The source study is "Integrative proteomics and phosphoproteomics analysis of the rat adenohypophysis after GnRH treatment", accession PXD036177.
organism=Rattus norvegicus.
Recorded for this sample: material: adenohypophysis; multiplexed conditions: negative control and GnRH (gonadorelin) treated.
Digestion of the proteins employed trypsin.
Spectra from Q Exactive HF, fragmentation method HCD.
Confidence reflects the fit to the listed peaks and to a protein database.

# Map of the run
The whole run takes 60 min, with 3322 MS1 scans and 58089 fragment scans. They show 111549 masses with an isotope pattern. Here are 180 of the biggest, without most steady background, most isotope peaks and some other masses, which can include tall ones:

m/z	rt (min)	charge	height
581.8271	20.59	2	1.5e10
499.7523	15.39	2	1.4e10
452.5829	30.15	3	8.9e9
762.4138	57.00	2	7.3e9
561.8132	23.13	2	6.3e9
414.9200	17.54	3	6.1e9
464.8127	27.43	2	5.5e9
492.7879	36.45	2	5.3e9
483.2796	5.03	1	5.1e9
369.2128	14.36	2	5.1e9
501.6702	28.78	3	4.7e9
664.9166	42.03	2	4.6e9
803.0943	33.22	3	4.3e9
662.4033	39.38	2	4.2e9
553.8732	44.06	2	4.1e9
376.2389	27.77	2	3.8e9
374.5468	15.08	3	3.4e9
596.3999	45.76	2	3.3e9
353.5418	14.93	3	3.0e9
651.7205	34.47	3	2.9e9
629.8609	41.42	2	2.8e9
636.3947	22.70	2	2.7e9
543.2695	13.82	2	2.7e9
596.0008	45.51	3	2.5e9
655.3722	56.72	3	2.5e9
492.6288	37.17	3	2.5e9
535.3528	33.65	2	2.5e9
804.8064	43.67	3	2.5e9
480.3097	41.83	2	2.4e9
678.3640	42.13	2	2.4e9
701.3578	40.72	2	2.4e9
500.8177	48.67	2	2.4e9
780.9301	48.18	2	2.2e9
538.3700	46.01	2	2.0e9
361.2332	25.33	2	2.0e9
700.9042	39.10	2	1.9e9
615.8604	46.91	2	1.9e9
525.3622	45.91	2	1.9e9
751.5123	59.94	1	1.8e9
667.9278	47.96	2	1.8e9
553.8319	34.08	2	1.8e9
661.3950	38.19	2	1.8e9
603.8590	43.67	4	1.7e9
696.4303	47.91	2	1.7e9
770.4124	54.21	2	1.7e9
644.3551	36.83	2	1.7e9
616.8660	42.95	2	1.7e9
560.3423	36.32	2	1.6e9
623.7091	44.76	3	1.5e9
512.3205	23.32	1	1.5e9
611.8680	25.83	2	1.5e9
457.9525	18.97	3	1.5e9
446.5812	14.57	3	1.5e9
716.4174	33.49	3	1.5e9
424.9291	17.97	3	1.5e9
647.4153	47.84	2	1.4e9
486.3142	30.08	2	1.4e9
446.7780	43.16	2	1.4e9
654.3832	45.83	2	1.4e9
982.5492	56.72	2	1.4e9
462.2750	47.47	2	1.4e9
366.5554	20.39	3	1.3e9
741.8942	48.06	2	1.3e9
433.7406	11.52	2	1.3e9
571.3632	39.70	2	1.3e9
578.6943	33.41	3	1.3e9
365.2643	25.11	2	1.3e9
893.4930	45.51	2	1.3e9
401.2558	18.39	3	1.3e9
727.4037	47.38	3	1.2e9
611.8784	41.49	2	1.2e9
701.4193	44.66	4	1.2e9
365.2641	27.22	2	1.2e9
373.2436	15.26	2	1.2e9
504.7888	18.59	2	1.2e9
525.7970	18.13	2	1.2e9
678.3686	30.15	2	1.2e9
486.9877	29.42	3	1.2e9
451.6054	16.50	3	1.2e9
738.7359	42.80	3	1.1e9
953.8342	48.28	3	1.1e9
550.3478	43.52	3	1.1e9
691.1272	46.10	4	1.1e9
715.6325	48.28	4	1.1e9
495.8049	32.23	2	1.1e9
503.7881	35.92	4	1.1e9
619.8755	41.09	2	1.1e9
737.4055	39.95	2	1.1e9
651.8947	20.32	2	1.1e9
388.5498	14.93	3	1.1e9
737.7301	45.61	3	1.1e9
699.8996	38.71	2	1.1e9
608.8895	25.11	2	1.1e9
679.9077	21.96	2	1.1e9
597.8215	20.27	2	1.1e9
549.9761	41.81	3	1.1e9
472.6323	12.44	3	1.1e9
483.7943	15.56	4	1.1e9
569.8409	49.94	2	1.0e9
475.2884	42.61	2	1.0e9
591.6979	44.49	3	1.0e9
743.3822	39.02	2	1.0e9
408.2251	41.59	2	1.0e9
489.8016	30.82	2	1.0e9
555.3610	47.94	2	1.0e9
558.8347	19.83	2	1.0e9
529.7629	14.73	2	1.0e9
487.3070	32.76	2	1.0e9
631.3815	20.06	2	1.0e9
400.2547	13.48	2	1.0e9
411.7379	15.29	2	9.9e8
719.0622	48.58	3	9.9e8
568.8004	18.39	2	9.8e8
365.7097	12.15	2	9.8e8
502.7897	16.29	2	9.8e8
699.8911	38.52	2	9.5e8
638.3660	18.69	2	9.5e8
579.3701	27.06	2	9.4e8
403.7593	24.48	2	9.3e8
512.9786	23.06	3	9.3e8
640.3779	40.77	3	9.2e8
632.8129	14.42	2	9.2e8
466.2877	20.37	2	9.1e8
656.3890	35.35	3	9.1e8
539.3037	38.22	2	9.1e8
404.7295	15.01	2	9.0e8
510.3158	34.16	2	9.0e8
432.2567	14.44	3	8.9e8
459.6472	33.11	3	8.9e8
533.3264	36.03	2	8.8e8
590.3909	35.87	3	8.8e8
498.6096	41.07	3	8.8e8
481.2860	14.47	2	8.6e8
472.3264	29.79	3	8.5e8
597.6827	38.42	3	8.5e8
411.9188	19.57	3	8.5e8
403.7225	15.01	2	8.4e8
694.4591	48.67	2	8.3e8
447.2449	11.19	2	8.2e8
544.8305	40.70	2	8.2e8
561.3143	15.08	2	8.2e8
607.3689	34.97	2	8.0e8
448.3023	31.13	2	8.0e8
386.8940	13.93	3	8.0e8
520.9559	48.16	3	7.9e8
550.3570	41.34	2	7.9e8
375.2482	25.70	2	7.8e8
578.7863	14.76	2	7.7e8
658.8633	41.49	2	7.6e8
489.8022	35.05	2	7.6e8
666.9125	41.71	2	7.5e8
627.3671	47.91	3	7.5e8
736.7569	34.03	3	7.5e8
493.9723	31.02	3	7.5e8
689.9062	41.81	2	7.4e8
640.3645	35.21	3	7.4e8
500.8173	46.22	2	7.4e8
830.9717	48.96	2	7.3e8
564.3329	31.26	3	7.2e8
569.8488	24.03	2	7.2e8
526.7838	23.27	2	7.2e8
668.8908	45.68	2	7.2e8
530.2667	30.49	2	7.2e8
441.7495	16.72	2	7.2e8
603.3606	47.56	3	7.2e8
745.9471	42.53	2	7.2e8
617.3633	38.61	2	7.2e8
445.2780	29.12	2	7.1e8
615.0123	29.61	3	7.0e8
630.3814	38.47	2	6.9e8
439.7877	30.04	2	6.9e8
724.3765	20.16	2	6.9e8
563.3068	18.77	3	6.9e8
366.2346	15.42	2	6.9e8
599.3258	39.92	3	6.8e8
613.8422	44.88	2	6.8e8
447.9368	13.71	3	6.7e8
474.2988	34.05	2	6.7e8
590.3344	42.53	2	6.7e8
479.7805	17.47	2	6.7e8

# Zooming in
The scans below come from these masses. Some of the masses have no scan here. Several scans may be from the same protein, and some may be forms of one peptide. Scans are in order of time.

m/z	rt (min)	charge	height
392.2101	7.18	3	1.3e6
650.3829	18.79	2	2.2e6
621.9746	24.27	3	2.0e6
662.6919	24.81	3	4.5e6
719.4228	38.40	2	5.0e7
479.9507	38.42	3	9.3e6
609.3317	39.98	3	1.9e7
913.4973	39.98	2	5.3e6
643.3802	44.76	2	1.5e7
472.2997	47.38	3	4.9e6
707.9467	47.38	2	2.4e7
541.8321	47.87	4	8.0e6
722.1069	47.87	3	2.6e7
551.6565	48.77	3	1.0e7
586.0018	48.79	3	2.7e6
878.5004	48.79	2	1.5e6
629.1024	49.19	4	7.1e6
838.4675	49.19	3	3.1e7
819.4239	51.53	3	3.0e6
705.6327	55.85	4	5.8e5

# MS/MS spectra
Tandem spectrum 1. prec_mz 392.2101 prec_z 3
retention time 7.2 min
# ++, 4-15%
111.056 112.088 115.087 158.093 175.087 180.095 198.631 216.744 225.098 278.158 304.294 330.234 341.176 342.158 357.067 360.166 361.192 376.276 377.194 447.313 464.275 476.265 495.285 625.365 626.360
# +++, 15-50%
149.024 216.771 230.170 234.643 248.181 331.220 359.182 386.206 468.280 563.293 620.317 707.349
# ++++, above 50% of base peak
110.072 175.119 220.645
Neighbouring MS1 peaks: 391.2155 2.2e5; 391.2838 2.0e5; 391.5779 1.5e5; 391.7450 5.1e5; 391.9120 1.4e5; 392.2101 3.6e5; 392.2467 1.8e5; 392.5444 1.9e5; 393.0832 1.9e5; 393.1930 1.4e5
Fragment assignments: 175.12 [y1], 377.19 [y2], 476.27 [y3], 563.29 [y4], 620.32 [y5], 707.35 [y6], 331.22 [b1], 468.28 [b2], 234.64 [b2^2], 278.16 [b3^2], 158.09 [y1-NH3], 359.18 [y2-H2O], 360.17 [y2-NH3], 341.18 [b5-H2O^2], 386.21 [p-H2O^3], 225.10 [internal-HS], 110.07 [imm. H], 112.09 [imm. R-NH3], 230.17 [intact tag]
Suggested sequence: (+229.16)-THSGSVW(+15.99)R
Posterior probability: 0.75
Protein: Nucleoporin SEH1 (rCG_46902, A6IXW2), if the peptide is right

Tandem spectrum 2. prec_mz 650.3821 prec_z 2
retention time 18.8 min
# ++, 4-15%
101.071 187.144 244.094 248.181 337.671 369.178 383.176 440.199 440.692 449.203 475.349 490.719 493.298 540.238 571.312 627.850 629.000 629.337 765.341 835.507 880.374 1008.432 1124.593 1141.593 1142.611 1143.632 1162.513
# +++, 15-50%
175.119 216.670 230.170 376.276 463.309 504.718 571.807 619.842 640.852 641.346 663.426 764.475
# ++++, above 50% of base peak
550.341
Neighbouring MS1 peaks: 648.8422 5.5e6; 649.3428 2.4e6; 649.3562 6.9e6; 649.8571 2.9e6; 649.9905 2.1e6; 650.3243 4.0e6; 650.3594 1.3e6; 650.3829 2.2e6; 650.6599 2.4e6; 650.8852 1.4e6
Fragment assignments: 376.28 [y1], 475.35 [y2], 101.07 [imm. Q], 230.17 [intact tag]
Suggested sequence: (+229.16)-GQSHWVK(+229.16)
Posterior probability: 0.90
Protein: Nucleoporin SEH1 (rCG_46902, A6IXW2)

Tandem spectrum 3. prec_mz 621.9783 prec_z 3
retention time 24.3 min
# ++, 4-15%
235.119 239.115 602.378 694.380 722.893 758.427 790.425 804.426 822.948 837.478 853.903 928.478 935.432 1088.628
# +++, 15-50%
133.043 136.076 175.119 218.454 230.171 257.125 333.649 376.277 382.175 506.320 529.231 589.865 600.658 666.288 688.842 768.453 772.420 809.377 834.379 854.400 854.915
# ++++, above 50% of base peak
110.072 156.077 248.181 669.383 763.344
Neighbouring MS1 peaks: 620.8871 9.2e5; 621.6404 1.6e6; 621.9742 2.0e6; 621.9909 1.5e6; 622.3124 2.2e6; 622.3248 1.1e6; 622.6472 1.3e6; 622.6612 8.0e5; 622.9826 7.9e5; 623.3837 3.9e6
Fragment assignments: 175.12 [y1], 529.23 [y4], 666.29 [y5], 333.65 [y5^2], 763.34 [y6], 382.18 [y6^2], 834.38 [y7], 935.43 [y8], 506.32 [b2], 669.38 [b3], 768.45 [b4], 928.48 [b5], 235.12 [internal-PH], 110.07 [imm. H], 133.04 [imm. C(cam)], 136.08 [imm. Y], 230.17 [intact tag]
Suggested sequence: (+229.16)-LYYVC(+57.02)TAPHC(+57.02)GHR via the M+1 peak
Posterior probability: 0.90
Protein: DNA-directed RNA polymerase subunit (Polr2i, D4A531)

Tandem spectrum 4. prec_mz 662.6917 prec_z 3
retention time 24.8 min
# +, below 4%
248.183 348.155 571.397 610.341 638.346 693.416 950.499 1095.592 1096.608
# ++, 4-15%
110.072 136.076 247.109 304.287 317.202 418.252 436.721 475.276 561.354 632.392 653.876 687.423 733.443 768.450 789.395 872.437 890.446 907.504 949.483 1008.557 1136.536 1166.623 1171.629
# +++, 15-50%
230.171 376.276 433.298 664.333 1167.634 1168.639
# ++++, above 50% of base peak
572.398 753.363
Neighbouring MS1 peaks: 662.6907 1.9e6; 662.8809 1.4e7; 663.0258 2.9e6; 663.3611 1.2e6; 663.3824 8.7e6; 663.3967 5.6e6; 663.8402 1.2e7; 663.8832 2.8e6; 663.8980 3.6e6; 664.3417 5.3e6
Fragment assignments: 376.28 [y1], 433.30 [y2], 561.35 [y3], 632.39 [y4], 733.44 [y5], 1096.61 [y8], 317.20 [b1], 418.25 [b2], 789.40 [b6], 890.45 [b7], 872.44 [b7-H2O], 1136.54 [b9-H2O], 136.08 [imm. Y], 230.17 [intact tag]
Suggested sequence: (+229.16)-STNEGATYTVTAQGK(+229.16)
Posterior probability: 0.99
Protein: Fibronectin type III domain containing 7 (Fndc7, D3ZJV4)

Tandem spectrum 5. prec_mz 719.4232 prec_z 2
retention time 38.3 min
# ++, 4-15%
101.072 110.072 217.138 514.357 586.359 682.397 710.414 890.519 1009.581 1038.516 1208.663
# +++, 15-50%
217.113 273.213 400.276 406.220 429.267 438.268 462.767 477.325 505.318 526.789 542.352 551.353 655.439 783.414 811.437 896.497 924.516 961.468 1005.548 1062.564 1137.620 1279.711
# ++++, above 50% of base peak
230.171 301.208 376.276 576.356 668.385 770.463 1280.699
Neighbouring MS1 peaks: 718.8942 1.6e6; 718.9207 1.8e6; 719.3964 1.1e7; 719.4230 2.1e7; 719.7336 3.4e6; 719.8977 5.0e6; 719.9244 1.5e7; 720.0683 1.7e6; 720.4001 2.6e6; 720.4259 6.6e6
Fragment assignments: 376.28 [y1], 505.32 [y2], 668.39 [y3], 783.41 [y4], 896.50 [y5], 1009.58 [y6], 301.21 [b1], 429.27 [b2], 542.35 [b3], 655.44 [b4], 770.46 [b5], 1062.56 [b7], 273.21 [a1], 514.36 [a3], 710.41 [p-H2O^2], 101.07 [imm. Q], 230.17 [intact tag]
Suggested sequence: (+229.16)-AQLLDYEK(+229.16)
Posterior probability: 0.99
Protein: Glutamyl aminopeptidase (Enpep, P50123)

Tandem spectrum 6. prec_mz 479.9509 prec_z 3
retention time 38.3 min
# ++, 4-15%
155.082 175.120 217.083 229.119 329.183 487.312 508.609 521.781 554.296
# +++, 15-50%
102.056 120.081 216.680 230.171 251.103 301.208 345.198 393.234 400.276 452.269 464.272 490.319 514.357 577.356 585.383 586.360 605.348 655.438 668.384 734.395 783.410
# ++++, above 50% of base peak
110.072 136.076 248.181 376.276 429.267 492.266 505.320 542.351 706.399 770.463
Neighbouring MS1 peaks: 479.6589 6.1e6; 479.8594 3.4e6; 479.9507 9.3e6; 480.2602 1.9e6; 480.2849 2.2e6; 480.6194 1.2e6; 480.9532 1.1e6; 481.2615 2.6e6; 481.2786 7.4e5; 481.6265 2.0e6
The same neutral mass as scan 5, in a different charge state and at about the same time. The peaks in common include that scan's b2, b3, b4, b5, y1, y2, y3 and y4.
Fragment assignments: 376.28 [y1], 505.32 [y2], 668.38 [y3], 783.41 [y4], 301.21 [b1], 429.27 [b2], 542.35 [b3], 655.44 [b4], 770.46 [b5], 487.31 [y2-H2O], 514.36 [a3], 229.12 [internal-LD], 102.06 [imm. E], 136.08 [imm. Y], 230.17 [intact tag]
Suggested sequence: (+229.16)-AQLLDYEK(+229.16)
Posterior probability: 0.99
Protein: Glutamyl aminopeptidase (Enpep, P50123)

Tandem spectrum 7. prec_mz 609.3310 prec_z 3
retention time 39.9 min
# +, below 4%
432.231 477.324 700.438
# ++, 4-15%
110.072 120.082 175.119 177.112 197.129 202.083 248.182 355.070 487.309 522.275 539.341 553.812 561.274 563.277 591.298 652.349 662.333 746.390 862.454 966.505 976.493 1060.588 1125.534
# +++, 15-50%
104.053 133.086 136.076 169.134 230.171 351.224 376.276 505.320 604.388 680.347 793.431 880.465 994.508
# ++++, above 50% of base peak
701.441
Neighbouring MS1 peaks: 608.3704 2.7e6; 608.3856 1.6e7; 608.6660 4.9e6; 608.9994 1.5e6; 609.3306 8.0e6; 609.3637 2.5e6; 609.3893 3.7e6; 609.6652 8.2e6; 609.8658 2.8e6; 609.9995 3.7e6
Fragment assignments: 376.28 [y1], 505.32 [y2], 604.39 [y3], 701.44 [y4], 351.22 [y4^2], 522.28 [b2], 680.35 [b4], 793.43 [b5], 880.47 [b6], 994.51 [b7], 487.31 [y2-H2O], 591.30 [b3-H2O], 662.33 [b4-H2O], 862.45 [b6-H2O], 976.49 [b7-H2O], 652.35 [a4], 169.13 [internal-PV-CO], 197.13 [internal-PV], 202.08 [internal-SN], 104.05 [imm. M], 136.08 [imm. Y], 230.17 [intact tag]
Suggested sequence: (+229.16)-EYSALSNMPVEK(+229.16)
Posterior probability: 0.99
Protein: Glutamyl aminopeptidase (Enpep, P50123)

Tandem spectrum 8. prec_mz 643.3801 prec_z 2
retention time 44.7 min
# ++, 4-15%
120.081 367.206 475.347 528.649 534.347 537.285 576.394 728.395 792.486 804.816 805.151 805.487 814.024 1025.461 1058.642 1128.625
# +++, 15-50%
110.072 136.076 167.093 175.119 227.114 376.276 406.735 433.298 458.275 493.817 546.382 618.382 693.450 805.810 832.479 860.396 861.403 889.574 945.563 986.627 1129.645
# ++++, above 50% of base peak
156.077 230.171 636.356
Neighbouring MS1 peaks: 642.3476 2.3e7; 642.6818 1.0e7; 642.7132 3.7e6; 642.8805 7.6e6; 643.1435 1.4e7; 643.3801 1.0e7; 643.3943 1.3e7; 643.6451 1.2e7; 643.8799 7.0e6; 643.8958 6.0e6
Fragment assignments: 175.12 [y1], 458.28 [b2], 230.17 [intact tag]
Suggested sequence: (+229.16)-VEIAWSPVR
Posterior probability: 0.90
Protein: Fibronectin type III domain containing 7 (Fndc7, D3ZJV4)
Likely interfering peptide: (+229.16)-DRPFPTPVSK(+229.16)PPVFLGK(+229.16) [z=4] - 376.28 [y1], 433.30 [y2], 546.38 [y3], 693.45 [y4], 889.57 [y6], 986.63 [y7]

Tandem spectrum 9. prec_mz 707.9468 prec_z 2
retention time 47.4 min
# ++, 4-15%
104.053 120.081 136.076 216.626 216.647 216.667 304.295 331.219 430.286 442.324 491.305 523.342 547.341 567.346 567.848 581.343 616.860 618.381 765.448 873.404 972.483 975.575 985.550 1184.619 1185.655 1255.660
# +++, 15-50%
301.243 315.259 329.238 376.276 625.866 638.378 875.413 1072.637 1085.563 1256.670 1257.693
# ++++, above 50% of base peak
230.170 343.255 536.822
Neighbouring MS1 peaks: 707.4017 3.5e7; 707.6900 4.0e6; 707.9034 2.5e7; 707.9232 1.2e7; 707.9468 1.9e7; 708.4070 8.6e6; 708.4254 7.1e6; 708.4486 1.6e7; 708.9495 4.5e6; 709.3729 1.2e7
Fragment assignments: 376.28 [y1], 547.34 [y3], 618.38 [y4], 765.45 [y5], 975.58 [y7], 1072.64 [y8], 536.82 [y8^2], 343.26 [b1], 315.26 [a1], 120.08 [imm. F], 230.17 [intact tag]
Suggested sequence: (+229.16)-LPPIFAGNK(+229.16)
Posterior probability: 0.99
Protein: Epidermal growth factor receptor kinase substrate 8-like protein 2 (Eps8l2_predicted, A6HXU8)

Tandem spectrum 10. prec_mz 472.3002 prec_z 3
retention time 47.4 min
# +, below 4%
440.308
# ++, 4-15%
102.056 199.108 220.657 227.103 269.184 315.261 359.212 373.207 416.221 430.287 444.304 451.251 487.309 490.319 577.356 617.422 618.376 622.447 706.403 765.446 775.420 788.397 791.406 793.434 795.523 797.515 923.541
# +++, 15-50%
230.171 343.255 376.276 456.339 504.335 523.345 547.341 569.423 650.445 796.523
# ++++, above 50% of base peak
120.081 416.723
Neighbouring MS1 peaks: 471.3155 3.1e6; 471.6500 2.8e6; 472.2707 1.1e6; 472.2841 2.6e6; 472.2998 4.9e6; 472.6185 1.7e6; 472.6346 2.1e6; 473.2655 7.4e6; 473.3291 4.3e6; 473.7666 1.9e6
The same neutral mass as scan 9, at another charge and at about the same time. Recurring here: that scan's b1, y1, y3, y4 and y5.
Fragment assignments: 376.28 [y1], 490.32 [y2], 547.34 [y3], 618.38 [y4], 765.45 [y5], 343.26 [b1], 440.31 [b2], 650.45 [b4], 797.52 [b5], 315.26 [a1], 622.45 [a4], 120.08 [imm. F], 230.17 [intact tag]
Suggested sequence: (+229.16)-LPPIFAGNK(+229.16)
Posterior probability: 0.99
Protein: Epidermal growth factor receptor kinase substrate 8-like protein 2 (Eps8l2_predicted, A6HXU8)

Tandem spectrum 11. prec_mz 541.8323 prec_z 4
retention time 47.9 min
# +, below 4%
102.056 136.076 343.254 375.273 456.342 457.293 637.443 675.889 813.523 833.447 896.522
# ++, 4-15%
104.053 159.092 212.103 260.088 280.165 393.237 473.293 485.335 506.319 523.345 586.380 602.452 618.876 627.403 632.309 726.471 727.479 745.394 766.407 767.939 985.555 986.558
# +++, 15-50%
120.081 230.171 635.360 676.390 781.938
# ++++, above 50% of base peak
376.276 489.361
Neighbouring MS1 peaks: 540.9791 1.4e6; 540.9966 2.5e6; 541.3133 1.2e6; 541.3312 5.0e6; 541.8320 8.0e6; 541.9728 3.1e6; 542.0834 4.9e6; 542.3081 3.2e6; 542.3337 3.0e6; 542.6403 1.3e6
Fragment assignments: 376.28 [y1], 489.36 [y2], 602.45 [y3], 393.24 [b1], 506.32 [b2], 635.36 [b3], 766.41 [b4], 618.88 [b6^2], 676.39 [b7^2], 781.94 [b9^2], 212.10 [internal-PN], 473.29 [internal-K(+229.16)D], 586.38 [internal-LK(+229.16)D], 102.06 [imm. E], 104.05 [imm. M], 136.08 [imm. Y], 230.17 [intact tag]
Suggested sequence: (+229.16)-YLEMLK(+229.16)DPNIIK(+229.16)
Posterior probability: 0.99
Protein: Glutamyl aminopeptidase (Enpep, P50123)

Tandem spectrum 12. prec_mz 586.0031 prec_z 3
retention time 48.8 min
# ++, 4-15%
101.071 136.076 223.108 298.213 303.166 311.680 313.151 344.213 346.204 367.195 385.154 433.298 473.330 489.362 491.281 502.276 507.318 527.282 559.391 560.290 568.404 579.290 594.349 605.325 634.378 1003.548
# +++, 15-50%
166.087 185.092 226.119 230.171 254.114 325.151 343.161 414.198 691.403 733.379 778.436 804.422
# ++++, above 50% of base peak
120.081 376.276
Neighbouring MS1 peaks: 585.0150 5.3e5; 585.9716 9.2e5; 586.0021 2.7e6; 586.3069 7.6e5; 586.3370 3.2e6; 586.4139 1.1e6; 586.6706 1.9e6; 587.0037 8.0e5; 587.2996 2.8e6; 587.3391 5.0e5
Fragment assignments: 376.28 [y1], 507.32 [y2], 594.35 [y3], 691.40 [y4], 346.20 [y4^2], 778.44 [y5], 1003.55 [y7], 502.28 [y7^2], 185.09 [b2], 343.16 [b4], 414.20 [b5], 527.28 [b6], 254.11 [b3-H2O], 325.15 [b4-H2O], 226.12 [internal-PQ], 298.21 [internal-ALI], 313.15 [internal-PQS], 101.07 [imm. Q], 230.17 [intact tag]
Suggested sequence: (+42.01)-AASAALILPQSPSMK(+229.16)
Posterior probability: 0.99
Protein: COMM domain containing 10 (Commd10, Q68FS9)

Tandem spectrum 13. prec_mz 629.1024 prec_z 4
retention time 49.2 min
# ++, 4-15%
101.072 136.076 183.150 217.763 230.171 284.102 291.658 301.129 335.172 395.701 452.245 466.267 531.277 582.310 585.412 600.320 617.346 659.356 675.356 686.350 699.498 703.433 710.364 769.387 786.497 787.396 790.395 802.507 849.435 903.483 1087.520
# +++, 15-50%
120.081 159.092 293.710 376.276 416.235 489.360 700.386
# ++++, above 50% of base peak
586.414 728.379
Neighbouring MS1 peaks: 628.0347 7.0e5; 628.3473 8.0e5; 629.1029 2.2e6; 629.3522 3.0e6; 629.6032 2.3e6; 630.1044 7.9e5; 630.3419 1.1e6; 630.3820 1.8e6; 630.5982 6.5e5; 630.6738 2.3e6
Fragment assignments: 376.28 [y1], 489.36 [y2], 586.41 [y3], 293.71 [y3^2], 699.50 [y4], 416.24 [b2], 600.32 [b4], 728.38 [b5], 582.31 [b4-H2O], 710.36 [b5-H2O], 700.39 [a5], 301.13 [internal-WN], 466.27 [internal-PPSAL], 101.07 [imm. Q], 136.08 [imm. Y], 159.09 [imm. W], 230.17 [intact tag]
Suggested sequence: (+229.16)-ADPSQPPSALGYTWNIPIK(+229.16)
Posterior probability: 0.90
Protein: Glutamyl aminopeptidase (Enpep, P50123)

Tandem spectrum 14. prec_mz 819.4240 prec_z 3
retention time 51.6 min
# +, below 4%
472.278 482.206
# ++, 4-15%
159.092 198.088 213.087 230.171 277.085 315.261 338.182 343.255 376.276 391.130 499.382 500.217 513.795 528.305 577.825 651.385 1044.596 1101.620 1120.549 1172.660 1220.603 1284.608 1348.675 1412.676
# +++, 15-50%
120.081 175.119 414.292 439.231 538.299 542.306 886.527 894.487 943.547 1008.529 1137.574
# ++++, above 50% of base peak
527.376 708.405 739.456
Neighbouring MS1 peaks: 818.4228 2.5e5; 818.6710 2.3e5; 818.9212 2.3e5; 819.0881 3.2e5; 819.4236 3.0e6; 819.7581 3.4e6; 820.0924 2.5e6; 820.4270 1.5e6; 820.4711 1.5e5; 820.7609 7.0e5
Fragment assignments: 175.12 [y1], 338.18 [y2], 439.23 [y3], 538.30 [y4], 651.39 [y5], 708.41 [y6], 894.49 [y7], 1008.53 [y8], 1137.57 [y9], 1284.61 [y10], 1412.68 [y12], 343.26 [b1], 414.29 [b2], 527.38 [b3], 739.46 [b5], 886.53 [b6], 943.55 [b7], 1044.60 [b8], 1101.62 [b9], 1172.66 [b10], 1120.55 [y9-NH3], 1220.60 [y10-CH4SO], 1348.68 [y12-CH4SO], 315.26 [a1], 499.38 [a3], 213.09 [internal-PD], 277.09 [internal-M(+15.99)E], 391.13 [internal-M(+15.99)EN], 120.08 [imm. F], 159.09 [imm. W], 230.17 [intact tag]
Suggested sequence: (+229.16)-IAIPDFGTGAM(+15.99)ENWGLVTYR
Posterior probability: 0.99
Protein: Glutamyl aminopeptidase (Enpep, P50123)

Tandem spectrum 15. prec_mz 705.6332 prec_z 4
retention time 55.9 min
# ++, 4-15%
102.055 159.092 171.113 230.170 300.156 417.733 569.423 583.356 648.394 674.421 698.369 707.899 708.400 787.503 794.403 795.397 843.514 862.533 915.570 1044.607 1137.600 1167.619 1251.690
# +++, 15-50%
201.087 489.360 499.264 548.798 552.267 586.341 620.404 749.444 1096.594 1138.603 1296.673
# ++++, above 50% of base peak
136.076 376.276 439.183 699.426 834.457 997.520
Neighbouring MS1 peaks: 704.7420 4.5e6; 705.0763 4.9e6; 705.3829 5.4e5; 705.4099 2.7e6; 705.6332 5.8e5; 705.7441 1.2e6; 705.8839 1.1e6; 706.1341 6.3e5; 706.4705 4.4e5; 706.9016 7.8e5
Fragment assignments: 583.36 [y5], 698.37 [y6], 997.52 [b16^2], 1167.62 [b19^2], 102.06 [imm. E], 230.17 [intact tag]
Suggested sequence: (+229.16)-ITHEVDELTQIIADVSQDPTLPR
Posterior probability: 0.60
Alternatives: (+229.16)-EASLRAHRC(+57.02)VLAAGSPFFQDK(+229.16) via the M+1 peak 0.10
More than one sequence is compatible with the scan.
Protein: DNA-directed RNA polymerase subunit (Polr2i, D4A531), if the peptide is right

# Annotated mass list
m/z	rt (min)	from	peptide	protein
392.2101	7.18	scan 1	(+229.16)-THSGSVW(+15.99)R (uncertain)	Nucleoporin SEH1 (A6IXW2), if the peptide is right
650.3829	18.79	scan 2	(+229.16)-GQSHWVK(+229.16)	Nucleoporin SEH1 (A6IXW2)
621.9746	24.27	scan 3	(+229.16)-LYYVC(+57.02)TAPHC(+57.02)GHR via the M+1 peak	Polr2i
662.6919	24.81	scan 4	(+229.16)-STNEGATYTVTAQGK(+229.16)	Fndc7
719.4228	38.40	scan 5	(+229.16)-AQLLDYEK(+229.16)	Enpep
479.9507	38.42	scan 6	(+229.16)-AQLLDYEK(+229.16)	Enpep
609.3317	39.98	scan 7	(+229.16)-EYSALSNMPVEK(+229.16)	Enpep
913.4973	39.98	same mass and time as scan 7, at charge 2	(+229.16)-EYSALSNMPVEK(+229.16)	Enpep
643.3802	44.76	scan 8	(+229.16)-VEIAWSPVR	Fndc7
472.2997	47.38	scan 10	(+229.16)-LPPIFAGNK(+229.16)	Epidermal growth factor receptor kinase substrate 8-like protein 2 (A6HXU8)
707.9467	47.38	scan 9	(+229.16)-LPPIFAGNK(+229.16)	Epidermal growth factor receptor kinase substrate 8-like protein 2 (A6HXU8)
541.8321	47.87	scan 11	(+229.16)-YLEMLK(+229.16)DPNIIK(+229.16)	Enpep
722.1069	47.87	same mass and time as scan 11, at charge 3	(+229.16)-YLEMLK(+229.16)DPNIIK(+229.16)	Enpep
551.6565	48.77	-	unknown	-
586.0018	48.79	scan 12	(+42.01)-AASAALILPQSPSMK(+229.16)	Commd10
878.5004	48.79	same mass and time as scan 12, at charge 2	(+42.01)-AASAALILPQSPSMK(+229.16)	Commd10
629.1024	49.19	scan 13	(+229.16)-ADPSQPPSALGYTWNIPIK(+229.16)	Enpep
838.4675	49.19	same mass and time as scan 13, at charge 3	(+229.16)-ADPSQPPSALGYTWNIPIK(+229.16)	Enpep
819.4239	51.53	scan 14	(+229.16)-IAIPDFGTGAM(+15.99)ENWGLVTYR	Enpep
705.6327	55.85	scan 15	(+229.16)-ITHEVDELTQIIADVSQDPTLPR (uncertain)	Polr2i, if the peptide is right

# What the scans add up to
- Scans 4 and 8: 2 peptides of Fibronectin type III domain containing 7 (Fndc7, D3ZJV4). These scans cover residues 388-396 and 480-494 of its 737 residues.
- Scans 5, 6, 7, 11, 13 and 14: 5 peptides of Glutamyl aminopeptidase (Enpep, P50123). These scans cover residues 244-255, 341-360, 558-576, 659-666 and 826-837 of its 945 residues.